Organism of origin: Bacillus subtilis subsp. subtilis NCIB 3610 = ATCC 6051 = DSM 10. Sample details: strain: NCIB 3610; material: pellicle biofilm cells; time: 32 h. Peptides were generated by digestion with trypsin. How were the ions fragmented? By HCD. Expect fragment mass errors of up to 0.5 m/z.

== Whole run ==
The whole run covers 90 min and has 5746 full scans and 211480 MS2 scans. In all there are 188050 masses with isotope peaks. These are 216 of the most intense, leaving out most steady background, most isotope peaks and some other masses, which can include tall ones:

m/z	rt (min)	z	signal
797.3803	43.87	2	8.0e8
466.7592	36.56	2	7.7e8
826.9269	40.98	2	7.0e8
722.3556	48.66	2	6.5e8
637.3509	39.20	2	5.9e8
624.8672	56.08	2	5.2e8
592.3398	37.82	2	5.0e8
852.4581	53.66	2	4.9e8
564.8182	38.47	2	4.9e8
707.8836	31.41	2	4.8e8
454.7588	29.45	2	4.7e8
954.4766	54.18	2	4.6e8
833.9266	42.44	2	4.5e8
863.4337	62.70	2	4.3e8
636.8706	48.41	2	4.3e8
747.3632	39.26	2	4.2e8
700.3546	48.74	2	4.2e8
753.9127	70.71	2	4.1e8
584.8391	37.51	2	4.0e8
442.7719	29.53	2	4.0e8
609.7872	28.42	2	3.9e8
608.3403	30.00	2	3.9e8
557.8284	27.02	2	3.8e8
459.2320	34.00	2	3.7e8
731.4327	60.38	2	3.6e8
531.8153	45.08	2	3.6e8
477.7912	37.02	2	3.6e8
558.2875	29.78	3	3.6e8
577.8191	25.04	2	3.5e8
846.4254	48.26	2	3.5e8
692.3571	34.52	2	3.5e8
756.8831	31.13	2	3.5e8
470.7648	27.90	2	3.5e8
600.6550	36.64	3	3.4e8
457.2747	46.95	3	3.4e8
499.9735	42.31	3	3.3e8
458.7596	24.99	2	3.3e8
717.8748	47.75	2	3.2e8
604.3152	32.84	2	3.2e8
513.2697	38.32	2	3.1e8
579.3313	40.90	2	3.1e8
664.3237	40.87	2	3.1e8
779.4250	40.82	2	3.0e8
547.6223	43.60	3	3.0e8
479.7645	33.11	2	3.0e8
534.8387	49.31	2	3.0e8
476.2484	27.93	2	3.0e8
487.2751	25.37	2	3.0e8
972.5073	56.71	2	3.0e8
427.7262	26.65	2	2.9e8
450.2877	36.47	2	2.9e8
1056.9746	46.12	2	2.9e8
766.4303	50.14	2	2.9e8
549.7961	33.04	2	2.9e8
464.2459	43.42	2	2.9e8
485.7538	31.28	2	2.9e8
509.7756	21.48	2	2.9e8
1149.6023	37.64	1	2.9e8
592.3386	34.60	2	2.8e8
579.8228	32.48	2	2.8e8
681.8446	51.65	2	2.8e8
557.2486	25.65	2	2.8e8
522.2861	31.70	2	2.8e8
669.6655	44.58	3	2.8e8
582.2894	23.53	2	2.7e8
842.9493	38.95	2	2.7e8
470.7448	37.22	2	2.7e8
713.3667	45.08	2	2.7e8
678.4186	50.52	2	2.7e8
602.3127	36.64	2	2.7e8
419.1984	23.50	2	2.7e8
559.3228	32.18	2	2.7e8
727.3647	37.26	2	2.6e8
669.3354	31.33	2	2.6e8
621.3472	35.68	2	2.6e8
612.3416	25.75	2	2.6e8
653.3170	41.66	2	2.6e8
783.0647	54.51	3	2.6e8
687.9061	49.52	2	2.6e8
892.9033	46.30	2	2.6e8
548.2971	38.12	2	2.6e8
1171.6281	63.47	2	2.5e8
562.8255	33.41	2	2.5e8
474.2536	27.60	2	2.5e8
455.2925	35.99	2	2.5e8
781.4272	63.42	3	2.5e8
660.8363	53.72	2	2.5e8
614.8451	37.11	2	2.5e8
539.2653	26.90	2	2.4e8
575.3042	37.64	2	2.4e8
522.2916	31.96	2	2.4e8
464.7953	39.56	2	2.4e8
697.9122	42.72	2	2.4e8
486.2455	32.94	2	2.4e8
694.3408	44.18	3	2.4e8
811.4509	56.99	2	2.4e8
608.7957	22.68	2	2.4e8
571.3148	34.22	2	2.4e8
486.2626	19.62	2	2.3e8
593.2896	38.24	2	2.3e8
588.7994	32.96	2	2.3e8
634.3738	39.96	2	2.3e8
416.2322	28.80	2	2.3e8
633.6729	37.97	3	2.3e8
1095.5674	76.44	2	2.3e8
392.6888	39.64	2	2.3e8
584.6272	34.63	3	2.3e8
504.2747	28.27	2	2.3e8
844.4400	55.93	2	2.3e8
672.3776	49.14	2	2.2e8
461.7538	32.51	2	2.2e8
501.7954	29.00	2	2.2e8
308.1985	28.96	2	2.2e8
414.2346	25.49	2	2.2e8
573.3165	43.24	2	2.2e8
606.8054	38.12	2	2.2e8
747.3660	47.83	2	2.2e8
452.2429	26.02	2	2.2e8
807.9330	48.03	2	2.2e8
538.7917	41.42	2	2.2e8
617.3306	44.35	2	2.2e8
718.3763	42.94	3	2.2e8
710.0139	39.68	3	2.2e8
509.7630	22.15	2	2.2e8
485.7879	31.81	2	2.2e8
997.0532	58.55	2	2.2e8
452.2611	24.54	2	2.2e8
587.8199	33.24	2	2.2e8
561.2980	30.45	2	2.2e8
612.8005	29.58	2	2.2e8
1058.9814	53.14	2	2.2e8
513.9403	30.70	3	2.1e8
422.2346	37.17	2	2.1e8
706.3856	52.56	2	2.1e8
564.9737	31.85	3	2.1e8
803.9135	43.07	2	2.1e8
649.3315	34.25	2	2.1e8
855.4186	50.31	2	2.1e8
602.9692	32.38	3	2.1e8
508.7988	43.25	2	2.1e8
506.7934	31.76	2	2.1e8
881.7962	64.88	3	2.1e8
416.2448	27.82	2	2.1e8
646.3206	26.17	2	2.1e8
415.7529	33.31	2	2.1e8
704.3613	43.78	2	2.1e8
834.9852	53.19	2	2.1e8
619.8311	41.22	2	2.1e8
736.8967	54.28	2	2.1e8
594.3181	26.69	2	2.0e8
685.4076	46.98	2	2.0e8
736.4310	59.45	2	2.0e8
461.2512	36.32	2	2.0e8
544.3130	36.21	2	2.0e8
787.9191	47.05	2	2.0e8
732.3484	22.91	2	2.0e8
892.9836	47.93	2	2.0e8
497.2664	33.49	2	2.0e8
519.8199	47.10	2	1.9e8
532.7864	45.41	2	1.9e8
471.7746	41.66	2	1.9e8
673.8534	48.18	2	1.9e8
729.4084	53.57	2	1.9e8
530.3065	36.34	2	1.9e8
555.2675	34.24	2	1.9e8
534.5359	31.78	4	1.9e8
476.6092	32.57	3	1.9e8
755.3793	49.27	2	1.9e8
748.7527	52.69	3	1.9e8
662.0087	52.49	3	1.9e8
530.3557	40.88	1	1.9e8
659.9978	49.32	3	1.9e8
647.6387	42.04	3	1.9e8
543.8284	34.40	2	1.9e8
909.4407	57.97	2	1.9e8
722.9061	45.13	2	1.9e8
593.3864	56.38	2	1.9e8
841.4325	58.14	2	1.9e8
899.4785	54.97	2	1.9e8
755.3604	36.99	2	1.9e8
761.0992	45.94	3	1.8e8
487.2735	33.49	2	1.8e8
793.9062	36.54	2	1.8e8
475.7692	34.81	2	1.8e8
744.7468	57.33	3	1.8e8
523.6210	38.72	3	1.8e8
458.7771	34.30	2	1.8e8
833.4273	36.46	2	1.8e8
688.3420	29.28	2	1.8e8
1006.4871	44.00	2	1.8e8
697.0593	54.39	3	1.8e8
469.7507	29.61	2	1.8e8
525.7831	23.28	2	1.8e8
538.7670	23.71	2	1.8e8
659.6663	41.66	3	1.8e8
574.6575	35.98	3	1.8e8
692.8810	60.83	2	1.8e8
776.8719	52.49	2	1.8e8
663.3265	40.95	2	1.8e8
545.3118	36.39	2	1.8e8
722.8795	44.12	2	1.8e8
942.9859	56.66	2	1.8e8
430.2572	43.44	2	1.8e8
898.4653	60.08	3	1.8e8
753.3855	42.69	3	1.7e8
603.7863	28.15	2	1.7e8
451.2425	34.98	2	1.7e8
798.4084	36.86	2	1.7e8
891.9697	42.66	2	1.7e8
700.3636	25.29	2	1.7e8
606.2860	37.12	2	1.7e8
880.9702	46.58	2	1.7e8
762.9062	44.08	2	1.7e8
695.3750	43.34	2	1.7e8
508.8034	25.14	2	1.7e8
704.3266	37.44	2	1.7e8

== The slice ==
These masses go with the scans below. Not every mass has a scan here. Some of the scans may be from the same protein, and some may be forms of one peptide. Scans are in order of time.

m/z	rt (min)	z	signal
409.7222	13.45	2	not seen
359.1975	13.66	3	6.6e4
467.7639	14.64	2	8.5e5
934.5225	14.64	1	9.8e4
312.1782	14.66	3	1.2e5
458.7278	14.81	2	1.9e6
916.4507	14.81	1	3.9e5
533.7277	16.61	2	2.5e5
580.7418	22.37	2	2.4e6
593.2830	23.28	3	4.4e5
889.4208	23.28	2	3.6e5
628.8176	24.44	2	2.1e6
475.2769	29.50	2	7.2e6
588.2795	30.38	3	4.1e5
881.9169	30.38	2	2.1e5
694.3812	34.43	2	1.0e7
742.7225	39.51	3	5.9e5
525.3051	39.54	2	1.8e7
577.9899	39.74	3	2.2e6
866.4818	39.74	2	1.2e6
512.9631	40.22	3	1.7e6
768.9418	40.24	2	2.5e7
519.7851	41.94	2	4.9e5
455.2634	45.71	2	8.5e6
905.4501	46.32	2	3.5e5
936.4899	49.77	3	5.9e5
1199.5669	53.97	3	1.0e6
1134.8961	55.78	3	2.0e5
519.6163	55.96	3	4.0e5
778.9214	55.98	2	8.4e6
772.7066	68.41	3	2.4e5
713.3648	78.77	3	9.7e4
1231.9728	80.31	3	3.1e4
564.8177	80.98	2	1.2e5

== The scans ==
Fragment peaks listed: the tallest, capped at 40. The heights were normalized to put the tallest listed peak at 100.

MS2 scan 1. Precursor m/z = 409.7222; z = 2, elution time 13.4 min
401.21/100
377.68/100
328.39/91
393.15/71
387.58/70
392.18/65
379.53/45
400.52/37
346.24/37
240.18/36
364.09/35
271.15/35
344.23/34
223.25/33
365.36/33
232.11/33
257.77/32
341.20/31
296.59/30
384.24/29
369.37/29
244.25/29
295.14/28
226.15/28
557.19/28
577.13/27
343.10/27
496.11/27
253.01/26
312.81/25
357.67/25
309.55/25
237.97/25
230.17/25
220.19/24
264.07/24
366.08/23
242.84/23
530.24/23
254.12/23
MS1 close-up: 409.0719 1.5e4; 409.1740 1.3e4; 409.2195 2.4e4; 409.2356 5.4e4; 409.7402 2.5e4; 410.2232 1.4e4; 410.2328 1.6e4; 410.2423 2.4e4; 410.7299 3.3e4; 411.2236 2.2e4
Peak annotations: none made
Proposed peptide: no reliable match

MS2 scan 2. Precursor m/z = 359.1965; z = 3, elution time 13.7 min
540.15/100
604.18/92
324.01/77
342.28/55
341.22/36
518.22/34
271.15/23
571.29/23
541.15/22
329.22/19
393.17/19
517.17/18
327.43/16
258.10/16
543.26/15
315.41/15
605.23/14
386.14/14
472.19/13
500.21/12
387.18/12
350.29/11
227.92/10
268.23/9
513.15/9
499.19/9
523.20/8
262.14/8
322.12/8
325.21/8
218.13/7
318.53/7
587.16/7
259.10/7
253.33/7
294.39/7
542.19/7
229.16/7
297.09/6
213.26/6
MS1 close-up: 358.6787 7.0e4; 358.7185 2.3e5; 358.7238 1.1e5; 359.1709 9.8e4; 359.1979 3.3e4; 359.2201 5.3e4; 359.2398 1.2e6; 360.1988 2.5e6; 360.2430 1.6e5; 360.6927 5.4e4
Peak annotations: none made
Proposed peptide: unknown

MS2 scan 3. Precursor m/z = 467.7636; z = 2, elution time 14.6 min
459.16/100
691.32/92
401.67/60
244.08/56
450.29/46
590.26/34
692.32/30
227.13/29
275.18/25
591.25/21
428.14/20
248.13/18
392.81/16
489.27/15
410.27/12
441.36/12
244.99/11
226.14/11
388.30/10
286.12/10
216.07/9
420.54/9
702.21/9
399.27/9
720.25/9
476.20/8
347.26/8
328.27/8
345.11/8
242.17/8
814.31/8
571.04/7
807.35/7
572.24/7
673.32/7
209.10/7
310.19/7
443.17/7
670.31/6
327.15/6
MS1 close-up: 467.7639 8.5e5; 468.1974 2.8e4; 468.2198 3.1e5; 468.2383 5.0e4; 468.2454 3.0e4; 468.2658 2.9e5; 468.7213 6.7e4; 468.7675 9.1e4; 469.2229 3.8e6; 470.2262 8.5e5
Peak annotations: 275.18 (y_2), 388.30 (y_3), 489.27 (y_4), 590.26 (y_5), 691.32 (y_6), 410.27 (y_7^2), 244.08 (b_2), 345.11 (b_3), 673.32 (y_6-H2O), 227.13 (b_2-NH3), 327.15 (b_3-H2O), 428.14 (b_4-H2O), 216.07 (a_2), 692.32 (y_6+i)
Proposed peptide: DQTTTIKK [0.99]
Protein: Large ribosomal subunit assembly factor BipA (bipA, O07631)

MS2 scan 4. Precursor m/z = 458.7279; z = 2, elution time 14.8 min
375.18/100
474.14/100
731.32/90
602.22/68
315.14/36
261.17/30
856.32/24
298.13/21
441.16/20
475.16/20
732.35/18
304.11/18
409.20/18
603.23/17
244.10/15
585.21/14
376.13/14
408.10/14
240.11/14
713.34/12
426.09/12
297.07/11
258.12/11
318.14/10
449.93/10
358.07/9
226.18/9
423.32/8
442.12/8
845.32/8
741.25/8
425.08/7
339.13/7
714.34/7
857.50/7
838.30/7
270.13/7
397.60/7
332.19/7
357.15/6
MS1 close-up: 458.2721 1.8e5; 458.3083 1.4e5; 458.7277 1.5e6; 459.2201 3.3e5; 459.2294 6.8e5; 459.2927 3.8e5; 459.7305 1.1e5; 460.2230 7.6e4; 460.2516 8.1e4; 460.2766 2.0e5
Peak annotations: 304.11 (y_2), 375.18 (y_3), 474.14 (y_4), 602.22 (y_5), 731.32 (y_6), 845.32 (y_7), 423.32 (y_7^2), 315.14 (b_3), 713.34 (y_6-H2O), 297.07 (b_3-H2O), 298.13 (b_3-NH3), 425.08 (b_4-H2O), 426.09 (b_4-NH3), 585.21 (y_5-NH3 or a_6), 449.93 (parent-H2O^2), 376.13 (y_3+i), 475.16 (y_4+i), 603.23 (y_5+i), 732.35 (y_6+i)
Proposed peptide: ANEQVAER [0.99]
Protein: Large ribosomal subunit assembly factor BipA (bipA, O07631)

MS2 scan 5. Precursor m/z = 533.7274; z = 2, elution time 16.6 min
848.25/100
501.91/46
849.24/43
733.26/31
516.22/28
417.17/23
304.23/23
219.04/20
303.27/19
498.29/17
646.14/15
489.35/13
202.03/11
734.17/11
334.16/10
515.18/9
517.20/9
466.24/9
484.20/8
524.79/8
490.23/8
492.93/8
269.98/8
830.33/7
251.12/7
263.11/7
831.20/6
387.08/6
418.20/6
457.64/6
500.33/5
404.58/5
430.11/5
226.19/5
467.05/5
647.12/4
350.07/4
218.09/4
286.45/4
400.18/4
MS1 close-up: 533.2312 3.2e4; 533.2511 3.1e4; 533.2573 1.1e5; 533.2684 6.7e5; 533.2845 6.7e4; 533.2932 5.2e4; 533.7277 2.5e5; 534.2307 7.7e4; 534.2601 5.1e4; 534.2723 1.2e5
Peak annotations: 304.23 (y_2), 417.17 (y_3), 646.14 (y_5), 733.26 (y_6), 848.25 (y_7), 498.29 (y_8^2), 219.04 (b_2), 334.16 (b_3), 400.18 (y_3-NH3), 515.18 (y_4-NH3), 830.33 (y_7-H2O), 489.35 (y_8-H2O^2), 524.79 (parent-H2O^2), 418.20 (y_3+i), 647.12 (y_5+i), 734.17 (y_6+i), 849.24 (y_7+i)
Proposed peptide: AM[+15.9949]DSNDLER [0.99]
Protein: Large ribosomal subunit assembly factor BipA (bipA, O07631)

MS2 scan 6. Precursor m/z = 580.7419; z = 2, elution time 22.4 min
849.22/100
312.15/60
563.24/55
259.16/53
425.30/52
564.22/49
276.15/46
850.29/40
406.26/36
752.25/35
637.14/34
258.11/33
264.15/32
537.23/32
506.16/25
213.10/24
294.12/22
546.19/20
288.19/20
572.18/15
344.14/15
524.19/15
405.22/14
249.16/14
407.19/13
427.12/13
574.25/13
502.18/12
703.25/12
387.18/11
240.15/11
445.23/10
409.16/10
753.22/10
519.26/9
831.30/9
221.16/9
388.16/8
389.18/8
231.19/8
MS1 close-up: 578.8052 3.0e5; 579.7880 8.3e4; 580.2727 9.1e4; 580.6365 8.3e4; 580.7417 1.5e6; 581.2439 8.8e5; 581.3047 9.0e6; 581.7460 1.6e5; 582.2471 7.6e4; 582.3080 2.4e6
Peak annotations: 276.15 (y_2), 405.22 (y_3), 506.16 (y_4), 387.18 (y_3-H2O), 389.18 (b_3-H2O), 637.14 (b_5-H2O), 264.15 (a_2)
Proposed peptide: YQDM[+15.9949]TTEEK [0.95]
Protein: DUF4942 domain-containing protein (B4122_1222, A0AAP1H992)

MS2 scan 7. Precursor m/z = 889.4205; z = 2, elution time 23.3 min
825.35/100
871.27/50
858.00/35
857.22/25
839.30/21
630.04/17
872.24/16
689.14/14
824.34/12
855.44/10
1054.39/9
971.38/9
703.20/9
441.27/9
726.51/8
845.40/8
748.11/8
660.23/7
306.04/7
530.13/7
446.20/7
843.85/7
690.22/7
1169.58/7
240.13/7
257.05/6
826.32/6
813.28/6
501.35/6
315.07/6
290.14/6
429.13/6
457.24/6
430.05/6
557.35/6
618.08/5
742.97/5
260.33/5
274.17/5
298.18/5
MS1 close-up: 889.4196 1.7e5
Peak annotations: 274.17 (y_2), 630.04 (y_6), 858.00 (y_8), 971.38 (y_9), 825.35 (y_15^2), 315.07 (b_3), 446.20 (b_4), 660.23 (b_6), 257.05 (y_2-NH3), 441.27 (y_4-H2O), 298.18 (b_3-NH3), 429.13 (b_4-NH3)
Proposed peptide: KGEMVDM[+15.9949]INNGNGQVR [0.98]
Protein: Large ribosomal subunit assembly factor BipA (bipA, O07631)

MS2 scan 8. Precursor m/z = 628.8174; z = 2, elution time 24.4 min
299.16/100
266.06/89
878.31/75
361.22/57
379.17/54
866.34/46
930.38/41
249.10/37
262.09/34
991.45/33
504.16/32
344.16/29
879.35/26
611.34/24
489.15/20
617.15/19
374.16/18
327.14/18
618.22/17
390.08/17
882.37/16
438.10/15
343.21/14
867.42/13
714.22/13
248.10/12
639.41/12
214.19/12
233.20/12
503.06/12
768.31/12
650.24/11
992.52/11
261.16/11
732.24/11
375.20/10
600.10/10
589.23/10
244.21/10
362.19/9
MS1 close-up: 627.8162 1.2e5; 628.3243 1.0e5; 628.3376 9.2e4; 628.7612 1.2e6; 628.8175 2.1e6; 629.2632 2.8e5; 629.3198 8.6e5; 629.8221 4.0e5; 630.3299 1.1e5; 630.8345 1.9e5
Peak annotations: 262.09 (y_2), 375.20 (y_3), 489.15 (y_4), 618.22 (y_5), 878.31 (y_7), 991.45 (y_8), 266.06 (b_2), 379.17 (b_3), 639.41 (b_5), 768.31 (b_6), 882.37 (b_7), 248.10 (b_2-H2O), 249.10 (b_2-NH3), 361.22 (b_3-H2O), 879.35 (y_7+i), 992.52 (y_8+i)
Proposed peptide: HQIPYENIDK [0.99]
Protein: Uncharacterized protein YyaB (yyaB, P37523)

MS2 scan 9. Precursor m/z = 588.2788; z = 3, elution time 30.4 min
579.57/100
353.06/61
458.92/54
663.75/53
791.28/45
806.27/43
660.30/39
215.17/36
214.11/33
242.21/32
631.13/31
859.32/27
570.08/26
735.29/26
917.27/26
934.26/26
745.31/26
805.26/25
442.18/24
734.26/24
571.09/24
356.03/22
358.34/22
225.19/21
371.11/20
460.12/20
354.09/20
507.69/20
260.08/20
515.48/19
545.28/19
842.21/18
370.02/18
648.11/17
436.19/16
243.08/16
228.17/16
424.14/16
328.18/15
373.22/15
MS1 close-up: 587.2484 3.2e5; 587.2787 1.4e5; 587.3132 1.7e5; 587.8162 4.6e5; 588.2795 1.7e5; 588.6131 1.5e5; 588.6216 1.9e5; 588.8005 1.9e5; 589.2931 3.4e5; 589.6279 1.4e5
Peak annotations: 631.13 (y_6), 745.31 (y_7), 373.22 (y_7^2), 859.32 (y_8), 545.28 (b_5), 660.30 (b_6), 791.28 (b_7), 442.18 (y_4-H2O)
Proposed peptide: KGEMVDMINNGNGEVR [0.90]
Protein: Large ribosomal subunit assembly factor BipA (bipA, O07631) (or a close relative)

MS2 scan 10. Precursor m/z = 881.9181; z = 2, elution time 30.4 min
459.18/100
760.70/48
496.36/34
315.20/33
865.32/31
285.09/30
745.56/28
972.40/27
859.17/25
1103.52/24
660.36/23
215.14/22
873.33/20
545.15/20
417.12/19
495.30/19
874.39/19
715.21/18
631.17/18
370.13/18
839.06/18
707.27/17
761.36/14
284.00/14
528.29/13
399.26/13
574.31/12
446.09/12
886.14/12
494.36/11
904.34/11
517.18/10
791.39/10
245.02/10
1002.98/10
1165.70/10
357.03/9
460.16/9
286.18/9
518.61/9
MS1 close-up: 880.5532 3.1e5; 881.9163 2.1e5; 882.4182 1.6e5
Same neutral mass as scan 9, in a different charge state and at about the same time. Shared peaks include that scan's b_5, b_6, b_7, y_6 and y_8.
Peak annotations: 574.31 (y_5), 631.17 (y_6), 859.17 (y_8), 972.40 (y_9), 1103.52 (y_10), 315.20 (b_3), 446.09 (b_4), 545.15 (b_5), 660.36 (b_6), 791.39 (b_7), 904.34 (b_8), 528.29 (b_5-NH3), 517.18 (a_5), 745.56 (y_7 or b_14^2)
Proposed peptide: KGEMVDMINNGNGEVR [0.99]
Protein: Large ribosomal subunit assembly factor BipA (bipA, O07631) (or a close relative)

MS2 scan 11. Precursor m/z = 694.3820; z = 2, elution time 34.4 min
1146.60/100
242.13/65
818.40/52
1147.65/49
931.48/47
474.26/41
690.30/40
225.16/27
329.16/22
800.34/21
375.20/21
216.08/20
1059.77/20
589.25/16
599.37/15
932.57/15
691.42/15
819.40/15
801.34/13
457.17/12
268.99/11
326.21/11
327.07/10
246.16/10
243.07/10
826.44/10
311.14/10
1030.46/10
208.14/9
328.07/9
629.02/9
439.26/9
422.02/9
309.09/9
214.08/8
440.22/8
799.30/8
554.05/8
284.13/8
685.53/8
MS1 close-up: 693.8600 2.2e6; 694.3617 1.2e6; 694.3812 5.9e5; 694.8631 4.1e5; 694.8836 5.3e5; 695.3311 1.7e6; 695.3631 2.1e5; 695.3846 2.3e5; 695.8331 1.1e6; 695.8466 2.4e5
Peak annotations: 375.20 (y_3), 474.26 (y_4), 589.25 (y_5), 690.30 (y_6), 818.40 (y_7), 931.48 (y_8), 1146.60 (y_10), 242.13 (b_2), 329.16 (b_3), 457.17 (b_4), 799.30 (b_7), 225.16 (b_2-NH3), 311.14 (b_3-H2O), 439.26 (b_4-H2O), 214.08 (a_2), 685.53 (parent-H2O^2), 691.42 (y_6+i), 819.40 (y_7+i), 932.57 (y_8+i), 1147.65 (y_10+i)
Proposed peptide: LQSQLQTDVSLR [0.99]
Protein: Large ribosomal subunit assembly factor BipA (bipA, O07631)

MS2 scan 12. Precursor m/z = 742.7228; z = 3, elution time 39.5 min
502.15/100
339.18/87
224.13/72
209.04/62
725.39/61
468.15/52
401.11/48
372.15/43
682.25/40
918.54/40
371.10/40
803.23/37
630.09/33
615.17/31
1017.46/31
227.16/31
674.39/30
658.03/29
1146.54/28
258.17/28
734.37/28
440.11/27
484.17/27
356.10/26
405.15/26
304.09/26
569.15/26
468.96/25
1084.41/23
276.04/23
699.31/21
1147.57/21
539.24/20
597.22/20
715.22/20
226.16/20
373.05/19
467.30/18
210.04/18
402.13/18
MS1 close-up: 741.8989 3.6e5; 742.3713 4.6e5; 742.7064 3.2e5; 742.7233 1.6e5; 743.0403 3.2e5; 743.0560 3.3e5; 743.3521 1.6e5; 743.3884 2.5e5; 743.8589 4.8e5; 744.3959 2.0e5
Peak annotations: 372.15 (y_3), 209.04 (b_2), 699.31 (b_6), 674.39 (b_12^2), 258.17 (y_2-NH3), 304.09 (b_3-H2O), 405.15 (b_4-H2O)
Proposed peptide: HAITIYYQGGWGHAVISPQK [0.90]
Protein: Uncharacterized protein YyaB (yyaB, P37523)

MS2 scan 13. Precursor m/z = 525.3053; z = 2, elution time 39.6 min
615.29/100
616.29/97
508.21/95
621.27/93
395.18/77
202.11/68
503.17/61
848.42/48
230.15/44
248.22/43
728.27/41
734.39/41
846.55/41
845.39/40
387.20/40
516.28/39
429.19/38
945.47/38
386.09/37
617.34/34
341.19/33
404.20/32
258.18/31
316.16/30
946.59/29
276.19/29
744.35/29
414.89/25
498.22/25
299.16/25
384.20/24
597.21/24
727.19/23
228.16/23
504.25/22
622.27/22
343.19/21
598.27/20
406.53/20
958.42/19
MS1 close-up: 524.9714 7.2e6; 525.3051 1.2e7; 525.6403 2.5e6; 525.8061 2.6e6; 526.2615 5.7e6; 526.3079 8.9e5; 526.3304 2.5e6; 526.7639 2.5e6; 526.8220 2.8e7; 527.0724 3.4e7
Peak annotations: 248.22 (y_2), 395.18 (y_3), 508.21 (y_4), 621.27 (y_5), 734.39 (y_6), 848.42 (y_7), 202.11 (b_2), 316.16 (b_3), 429.19 (b_4), 299.16 (b_3-NH3), 516.28 (parent-H2O^2), 622.27 (y_5+i)
Proposed peptide: NSNIIIFTK [0.99]
Protein: Uncharacterized protein YyaB (yyaB, P37523)

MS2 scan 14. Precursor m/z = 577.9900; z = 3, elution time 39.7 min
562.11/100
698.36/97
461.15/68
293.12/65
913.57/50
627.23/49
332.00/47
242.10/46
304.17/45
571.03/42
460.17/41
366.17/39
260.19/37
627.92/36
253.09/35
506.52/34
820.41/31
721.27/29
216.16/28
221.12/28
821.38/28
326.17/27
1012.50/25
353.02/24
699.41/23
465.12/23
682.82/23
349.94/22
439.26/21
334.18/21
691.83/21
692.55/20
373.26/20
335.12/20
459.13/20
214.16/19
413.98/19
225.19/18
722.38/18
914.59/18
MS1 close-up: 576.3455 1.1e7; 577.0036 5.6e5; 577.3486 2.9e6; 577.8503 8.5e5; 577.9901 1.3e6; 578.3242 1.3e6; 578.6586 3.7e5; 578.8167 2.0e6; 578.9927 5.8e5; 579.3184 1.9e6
Peak annotations: 260.19 (y_2), 373.26 (y_3), 698.36 (y_6), 413.98 (y_7^2), 913.57 (y_8), 1012.50 (y_9), 571.03 (y_10^2), 627.23 (y_11^2), 691.83 (y_12^2), 242.10 (y_2-H2O), 682.82 (y_12-H2O^2), 461.15 (b_4-H2O), 349.94 (y_6^2 or b_3), 699.41 (y_6+i), 914.59 (y_8+i)
Proposed peptide: EGYELQVSKPEVIIK [0.99]
Protein: Large ribosomal subunit assembly factor BipA (bipA, O07631)

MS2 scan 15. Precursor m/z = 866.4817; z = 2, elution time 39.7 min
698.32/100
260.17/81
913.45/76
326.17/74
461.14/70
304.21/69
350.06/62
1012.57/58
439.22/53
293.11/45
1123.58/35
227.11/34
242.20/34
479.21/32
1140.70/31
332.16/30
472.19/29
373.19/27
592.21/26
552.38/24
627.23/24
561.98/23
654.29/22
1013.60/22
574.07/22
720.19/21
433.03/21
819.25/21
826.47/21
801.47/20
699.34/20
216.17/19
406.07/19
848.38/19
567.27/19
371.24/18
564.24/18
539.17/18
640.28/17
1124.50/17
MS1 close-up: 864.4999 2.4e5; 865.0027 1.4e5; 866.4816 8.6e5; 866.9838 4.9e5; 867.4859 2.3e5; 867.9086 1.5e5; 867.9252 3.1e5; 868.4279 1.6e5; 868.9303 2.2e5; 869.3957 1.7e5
The same neutral mass as scan 14, at another charge and at about the same time. The peaks in common include scan 14's y_2, y_3, y_6, y_8, y_9 and y_11^2.
Peak annotations: 260.17 (y_2), 373.19 (y_3), 472.19 (y_4), 698.32 (y_6), 826.47 (y_7), 913.45 (y_8), 1012.57 (y_9), 1140.70 (y_10), 627.23 (y_11^2), 350.06 (b_3), 479.21 (b_4), 592.21 (b_5), 720.19 (b_6), 819.25 (b_7), 242.20 (y_2-H2O), 561.98 (y_10-H2O^2), 461.14 (b_4-H2O), 574.07 (b_5-H2O), 564.24 (a_5), 699.34 (y_6+i), 1013.60 (y_9+i)
Proposed peptide: EGYELQVSKPEVIIK [0.99]
Protein: Large ribosomal subunit assembly factor BipA (bipA, O07631)

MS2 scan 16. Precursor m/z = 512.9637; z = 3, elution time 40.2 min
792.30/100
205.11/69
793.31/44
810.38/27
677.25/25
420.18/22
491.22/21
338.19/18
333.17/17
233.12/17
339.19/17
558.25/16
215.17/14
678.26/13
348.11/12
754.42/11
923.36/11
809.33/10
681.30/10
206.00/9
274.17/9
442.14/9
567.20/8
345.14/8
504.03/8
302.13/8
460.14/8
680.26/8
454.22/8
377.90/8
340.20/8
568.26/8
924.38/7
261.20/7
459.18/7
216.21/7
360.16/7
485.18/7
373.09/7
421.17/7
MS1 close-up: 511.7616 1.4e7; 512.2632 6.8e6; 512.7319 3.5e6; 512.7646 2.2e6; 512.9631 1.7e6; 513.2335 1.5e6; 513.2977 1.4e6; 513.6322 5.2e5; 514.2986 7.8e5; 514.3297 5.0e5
Peak annotations: 261.20 (y_2), 360.16 (y_3), 459.18 (y_4), 558.25 (y_5), 754.42 (y_7), 377.90 (y_7^2), 491.22 (y_9^2), 677.25 (y_12^2), 442.14 (b_4)
Proposed peptide: ALEQNLNPVVVVNK [0.90]
Protein: Large ribosomal subunit assembly factor BipA (bipA, O07631)

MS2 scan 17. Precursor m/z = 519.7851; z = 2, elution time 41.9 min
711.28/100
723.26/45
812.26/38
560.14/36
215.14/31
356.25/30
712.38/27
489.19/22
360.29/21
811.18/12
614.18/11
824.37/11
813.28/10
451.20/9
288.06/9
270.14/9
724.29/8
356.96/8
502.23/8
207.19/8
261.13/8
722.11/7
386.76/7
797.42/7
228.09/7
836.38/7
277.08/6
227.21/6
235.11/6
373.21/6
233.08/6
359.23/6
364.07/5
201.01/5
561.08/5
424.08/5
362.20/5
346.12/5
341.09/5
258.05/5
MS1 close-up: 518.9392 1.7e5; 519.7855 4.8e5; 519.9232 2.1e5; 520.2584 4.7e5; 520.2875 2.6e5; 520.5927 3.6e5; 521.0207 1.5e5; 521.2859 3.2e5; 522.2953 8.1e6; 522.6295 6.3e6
Peak annotations: 288.06 (y_2), 451.20 (y_3), 614.18 (y_4), 711.28 (y_5), 356.25 (y_5^2), 824.37 (y_6), 215.14 (b_2), 270.14 (y_2-H2O), 836.38 (a_7), 712.38 (y_5+i)
Proposed peptide: DVIPYYIR [0.85]
Protein: Uncharacterized protein YycP (yycP, Q45606)

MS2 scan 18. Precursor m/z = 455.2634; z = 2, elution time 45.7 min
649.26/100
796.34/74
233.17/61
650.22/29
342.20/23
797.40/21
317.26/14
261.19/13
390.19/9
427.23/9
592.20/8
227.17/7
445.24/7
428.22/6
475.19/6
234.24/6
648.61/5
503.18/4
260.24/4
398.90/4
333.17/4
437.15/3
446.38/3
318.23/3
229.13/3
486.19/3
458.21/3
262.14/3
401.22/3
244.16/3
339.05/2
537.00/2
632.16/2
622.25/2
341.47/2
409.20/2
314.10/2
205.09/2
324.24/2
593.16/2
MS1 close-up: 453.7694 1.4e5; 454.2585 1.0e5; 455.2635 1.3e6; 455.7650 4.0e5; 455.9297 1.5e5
Peak annotations: 260.24 (y_2), 317.26 (y_3), 445.24 (y_4), 592.20 (y_5), 649.26 (y_6), 796.34 (y_7), 261.19 (b_2), 427.23 (y_4-H2O), 233.17 (a_2), 797.40 (y_7+i)
Proposed peptide: IFGFQGLK [0.99]
Protein: Large ribosomal subunit assembly factor BipA (bipA, O07631)

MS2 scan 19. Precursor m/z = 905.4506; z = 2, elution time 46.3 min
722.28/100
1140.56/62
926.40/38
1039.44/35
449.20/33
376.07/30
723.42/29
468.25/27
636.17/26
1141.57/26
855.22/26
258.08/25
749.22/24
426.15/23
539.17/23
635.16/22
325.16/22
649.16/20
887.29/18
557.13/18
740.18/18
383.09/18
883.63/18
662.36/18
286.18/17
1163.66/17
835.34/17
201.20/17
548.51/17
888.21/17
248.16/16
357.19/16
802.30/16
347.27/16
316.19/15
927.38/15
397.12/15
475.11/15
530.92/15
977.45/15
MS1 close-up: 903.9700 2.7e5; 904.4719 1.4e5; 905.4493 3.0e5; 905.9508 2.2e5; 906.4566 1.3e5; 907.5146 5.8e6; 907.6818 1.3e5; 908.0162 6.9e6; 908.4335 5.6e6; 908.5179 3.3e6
Peak annotations: 248.16 (y_2), 347.27 (y_3), 722.28 (y_6), 835.34 (y_7), 977.45 (y_9), 1163.66 (y_11), 286.18 (a_3), 723.42 (y_6+i)
Proposed peptide: LAEEGFDAAAIPYDVTK [0.90]
Protein: Uncharacterized oxidoreductase YxjF (yxjF, P42317)

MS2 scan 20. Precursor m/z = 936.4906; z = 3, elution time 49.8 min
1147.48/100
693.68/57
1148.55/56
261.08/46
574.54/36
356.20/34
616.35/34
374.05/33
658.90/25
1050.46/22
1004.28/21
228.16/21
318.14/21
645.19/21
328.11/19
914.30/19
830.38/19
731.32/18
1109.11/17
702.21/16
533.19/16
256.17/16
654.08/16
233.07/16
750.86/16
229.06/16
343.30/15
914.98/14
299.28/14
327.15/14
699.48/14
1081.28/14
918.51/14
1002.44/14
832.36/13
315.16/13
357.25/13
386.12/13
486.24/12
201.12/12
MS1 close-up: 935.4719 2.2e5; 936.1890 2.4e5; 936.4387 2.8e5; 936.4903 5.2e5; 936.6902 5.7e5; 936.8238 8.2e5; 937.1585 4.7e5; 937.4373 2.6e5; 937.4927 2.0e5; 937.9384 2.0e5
Peak annotations: 616.35 (y_5), 731.32 (y_6), 830.38 (y_7), 1050.46 (y_9), 1147.48 (y_10), 574.54 (y_10^2), 228.16 (b_3), 832.36 (b_9), 1002.44 (b_11), 658.90 (b_14^2), 750.86 (b_16^2), 256.17 (y_2-H2O), 1148.55 (y_10+i)
Proposed peptide: VGALEGAPHGITVNALC[+57.0215]PGYVDTQLVR [0.90]
Protein: Uncharacterized oxidoreductase YxjF (yxjF, P42317)

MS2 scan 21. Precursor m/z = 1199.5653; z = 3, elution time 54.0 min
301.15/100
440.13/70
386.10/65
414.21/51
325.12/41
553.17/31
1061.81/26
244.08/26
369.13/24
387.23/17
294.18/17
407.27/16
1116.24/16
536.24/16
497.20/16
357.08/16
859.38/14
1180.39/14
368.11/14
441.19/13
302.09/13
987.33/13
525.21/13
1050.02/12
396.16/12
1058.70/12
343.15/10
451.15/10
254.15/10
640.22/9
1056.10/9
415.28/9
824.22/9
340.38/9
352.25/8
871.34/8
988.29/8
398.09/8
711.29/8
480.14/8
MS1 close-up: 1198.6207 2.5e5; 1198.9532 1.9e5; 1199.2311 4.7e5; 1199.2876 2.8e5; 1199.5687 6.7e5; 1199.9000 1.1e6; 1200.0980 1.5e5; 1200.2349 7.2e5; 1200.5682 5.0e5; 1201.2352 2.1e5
Peak annotations: none made
Proposed peptide: none found

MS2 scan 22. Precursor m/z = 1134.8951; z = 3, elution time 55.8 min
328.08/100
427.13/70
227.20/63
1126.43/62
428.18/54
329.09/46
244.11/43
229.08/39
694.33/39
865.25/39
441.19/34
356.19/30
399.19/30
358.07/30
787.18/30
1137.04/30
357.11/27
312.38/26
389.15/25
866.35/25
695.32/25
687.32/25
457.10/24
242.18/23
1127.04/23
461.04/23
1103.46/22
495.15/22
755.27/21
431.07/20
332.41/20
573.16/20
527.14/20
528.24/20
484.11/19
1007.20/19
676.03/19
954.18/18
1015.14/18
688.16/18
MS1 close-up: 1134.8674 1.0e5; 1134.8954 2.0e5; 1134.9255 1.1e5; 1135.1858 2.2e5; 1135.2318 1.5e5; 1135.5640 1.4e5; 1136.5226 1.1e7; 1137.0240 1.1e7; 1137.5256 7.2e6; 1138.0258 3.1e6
Peak annotations: 484.11 (y_4), 694.33 (y_6), 244.11 (b_3), 527.14 (b_6), 1007.20 (y_18-H2O^2)
Proposed peptide: AGDLVAVSGMEDINVGETVC[+57.0215]PVDHQDPLPVLR [0.60]
Protein: Large ribosomal subunit assembly factor BipA (bipA, O07631), if the peptide is right

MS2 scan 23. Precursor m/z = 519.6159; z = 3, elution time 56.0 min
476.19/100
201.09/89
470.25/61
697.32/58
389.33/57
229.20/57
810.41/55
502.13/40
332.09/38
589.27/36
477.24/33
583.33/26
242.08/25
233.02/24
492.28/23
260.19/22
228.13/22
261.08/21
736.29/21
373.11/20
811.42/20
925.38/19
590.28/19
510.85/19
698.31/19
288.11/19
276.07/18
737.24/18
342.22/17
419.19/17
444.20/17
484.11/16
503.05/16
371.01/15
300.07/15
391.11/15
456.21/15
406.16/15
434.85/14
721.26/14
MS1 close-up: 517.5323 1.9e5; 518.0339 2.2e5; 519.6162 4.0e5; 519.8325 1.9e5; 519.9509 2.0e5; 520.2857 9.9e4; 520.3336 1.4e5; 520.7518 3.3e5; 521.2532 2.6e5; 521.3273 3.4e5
Peak annotations: 276.07 (y_2), 389.33 (y_3), 476.19 (y_4), 589.27 (y_5), 736.29 (y_6), 484.11 (y_8^2), 477.24 (y_4+i)
Proposed peptide: GLIGYSTEFLSLTR [0.90]
Protein: Large ribosomal subunit assembly factor BipA (bipA, O07631)

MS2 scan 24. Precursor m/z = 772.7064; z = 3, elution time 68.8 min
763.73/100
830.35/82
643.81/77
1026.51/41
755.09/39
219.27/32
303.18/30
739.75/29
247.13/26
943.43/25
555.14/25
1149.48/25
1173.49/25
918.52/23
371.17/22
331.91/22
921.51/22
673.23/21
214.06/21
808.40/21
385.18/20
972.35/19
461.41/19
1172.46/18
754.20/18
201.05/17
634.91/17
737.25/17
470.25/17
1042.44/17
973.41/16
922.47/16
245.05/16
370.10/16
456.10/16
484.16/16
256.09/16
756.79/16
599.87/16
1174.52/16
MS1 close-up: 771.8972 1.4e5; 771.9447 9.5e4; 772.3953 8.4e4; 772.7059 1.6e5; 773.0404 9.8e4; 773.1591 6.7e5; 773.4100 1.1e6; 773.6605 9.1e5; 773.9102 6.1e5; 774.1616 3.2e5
Peak annotations: 484.16 (y_4), 972.35 (y_8), 1172.46 (y_10), 737.25 (y_13^2), 247.13 (b_2), 219.27 (a_2)
Proposed peptide: VFYSDTEMAVTVMEDLSHLK isolated at M+1 [0.75]
Protein: Methylthioribose kinase (mtnK, O31663), if the peptide is right

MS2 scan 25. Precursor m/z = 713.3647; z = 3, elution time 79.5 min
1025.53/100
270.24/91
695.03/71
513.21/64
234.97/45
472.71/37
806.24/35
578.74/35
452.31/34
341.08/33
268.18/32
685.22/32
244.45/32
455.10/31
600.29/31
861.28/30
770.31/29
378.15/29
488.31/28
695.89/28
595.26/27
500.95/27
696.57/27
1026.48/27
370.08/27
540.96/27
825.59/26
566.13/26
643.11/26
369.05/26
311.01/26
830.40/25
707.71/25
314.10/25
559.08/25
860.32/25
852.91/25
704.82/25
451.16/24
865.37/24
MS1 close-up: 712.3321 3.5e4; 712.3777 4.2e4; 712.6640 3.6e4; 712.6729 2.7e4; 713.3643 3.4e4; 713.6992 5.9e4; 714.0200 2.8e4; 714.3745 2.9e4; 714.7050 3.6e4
Peak annotations: none made
Proposed peptide: no reliable match

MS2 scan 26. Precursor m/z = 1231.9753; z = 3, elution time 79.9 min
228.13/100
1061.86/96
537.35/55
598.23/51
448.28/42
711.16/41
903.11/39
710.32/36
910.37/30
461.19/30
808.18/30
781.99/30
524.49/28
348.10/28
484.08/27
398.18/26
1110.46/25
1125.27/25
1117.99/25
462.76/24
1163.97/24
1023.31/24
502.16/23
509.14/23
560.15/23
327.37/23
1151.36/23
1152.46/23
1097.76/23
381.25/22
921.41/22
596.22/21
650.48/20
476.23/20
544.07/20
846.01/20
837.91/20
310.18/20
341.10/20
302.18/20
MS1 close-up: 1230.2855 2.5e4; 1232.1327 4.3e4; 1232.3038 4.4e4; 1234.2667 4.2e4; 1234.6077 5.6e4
Peak annotations: 348.10 (y_4), 596.22 (y_6), 710.32 (y_7), 910.37 (y_9), 1110.46 (y_11), 228.13 (b_2), 398.18 (b_4), 598.23 (b_6), 310.18 (b_3-NH3)
Proposed peptide: NIVAAELADSC[+57.0215]EVQLAYAIGVAQPVSISINTFGSGK isolated at M+1 [0.90]
Protein: S-adenosylmethionine synthase (metK, P54419)

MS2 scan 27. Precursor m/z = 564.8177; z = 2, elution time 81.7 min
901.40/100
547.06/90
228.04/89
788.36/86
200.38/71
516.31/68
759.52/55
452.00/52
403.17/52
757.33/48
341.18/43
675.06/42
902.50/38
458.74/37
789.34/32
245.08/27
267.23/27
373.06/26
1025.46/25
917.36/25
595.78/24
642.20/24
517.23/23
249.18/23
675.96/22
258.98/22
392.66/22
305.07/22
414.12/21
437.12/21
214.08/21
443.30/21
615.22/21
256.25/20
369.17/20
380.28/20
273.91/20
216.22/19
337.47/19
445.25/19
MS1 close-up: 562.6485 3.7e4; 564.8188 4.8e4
Peak annotations: none made
Proposed peptide: not identified

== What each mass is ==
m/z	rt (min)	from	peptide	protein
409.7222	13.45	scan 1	unassigned	-
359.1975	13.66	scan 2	unassigned	-
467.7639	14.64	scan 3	DQTTTIKK	bipA
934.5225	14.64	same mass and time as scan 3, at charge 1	DQTTTIKK	bipA
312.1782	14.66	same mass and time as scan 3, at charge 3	DQTTTIKK	bipA
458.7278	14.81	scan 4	ANEQVAER	bipA
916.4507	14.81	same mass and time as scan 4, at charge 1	ANEQVAER	bipA
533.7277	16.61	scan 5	AM[+15.9949]DSNDLER	bipA
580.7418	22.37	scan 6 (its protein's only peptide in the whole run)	YQDM[+15.9949]TTEEK	DUF4942 domain-containing protein (A0AAP1H992) (rests on one peptide)
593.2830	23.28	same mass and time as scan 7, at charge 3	KGEMVDM[+15.9949]INNGNGQVR	bipA
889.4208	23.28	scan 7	KGEMVDM[+15.9949]INNGNGQVR	bipA
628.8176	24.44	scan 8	HQIPYENIDK	yyaB
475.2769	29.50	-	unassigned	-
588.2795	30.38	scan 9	KGEMVDMINNGNGEVR	bipA (or a close relative)
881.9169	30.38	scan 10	KGEMVDMINNGNGEVR	bipA (or a close relative)
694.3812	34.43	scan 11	LQSQLQTDVSLR	bipA
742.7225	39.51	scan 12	HAITIYYQGGWGHAVISPQK	yyaB
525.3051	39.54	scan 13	NSNIIIFTK	yyaB
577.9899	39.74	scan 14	EGYELQVSKPEVIIK	bipA
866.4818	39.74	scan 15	EGYELQVSKPEVIIK	bipA
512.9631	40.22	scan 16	ALEQNLNPVVVVNK	bipA
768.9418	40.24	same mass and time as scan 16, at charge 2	ALEQNLNPVVVVNK	bipA
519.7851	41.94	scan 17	DVIPYYIR	yycP
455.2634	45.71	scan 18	IFGFQGLK	bipA
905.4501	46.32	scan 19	LAEEGFDAAAIPYDVTK	yxjF
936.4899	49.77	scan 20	VGALEGAPHGITVNALC[+57.0215]PGYVDTQLVR	yxjF
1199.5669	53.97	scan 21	unassigned	-
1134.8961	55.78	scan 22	AGDLVAVSGMEDINVGETVC[+57.0215]PVDHQDPLPVLR (uncertain)	bipA, if the peptide is right
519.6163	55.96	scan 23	GLIGYSTEFLSLTR	bipA
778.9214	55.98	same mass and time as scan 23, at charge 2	GLIGYSTEFLSLTR	bipA
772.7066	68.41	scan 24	VFYSDTEMAVTVMEDLSHLK isolated at M+1 (uncertain)	mtnK, if the peptide is right
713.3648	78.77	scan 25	unassigned	-
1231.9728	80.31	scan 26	NIVAAELADSC[+57.0215]EVQLAYAIGVAQPVSISINTFGSGK isolated at M+1	metK
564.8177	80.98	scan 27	unassigned	-

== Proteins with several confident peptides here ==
- Scans 3, 4, 5, 7, 9, 10, 11, 14, 15, 16, 18 and 23: 10 peptides of Large ribosomal subunit assembly factor BipA (bipA, O07631). These scans cover residues 36-52, 118-131, 256-263, 337-348, 378-392, 425-440, 449-462 and 554-561 of its 612 residues. 1 of the peptides could also come from a close relative. Scan 22 may belong here too.
- Scans 8, 12 and 13: 3 peptides of Uncharacterized protein YyaB (yyaB, P37523). These scans cover residues 78-87, 105-124 and 136-144 of its 146 residues.
- Scans 19 and 20: 2 peptides of Uncharacterized oxidoreductase YxjF (yxjF, P42317). These scans cover residues 47-63 and 165-191 of its 257 residues.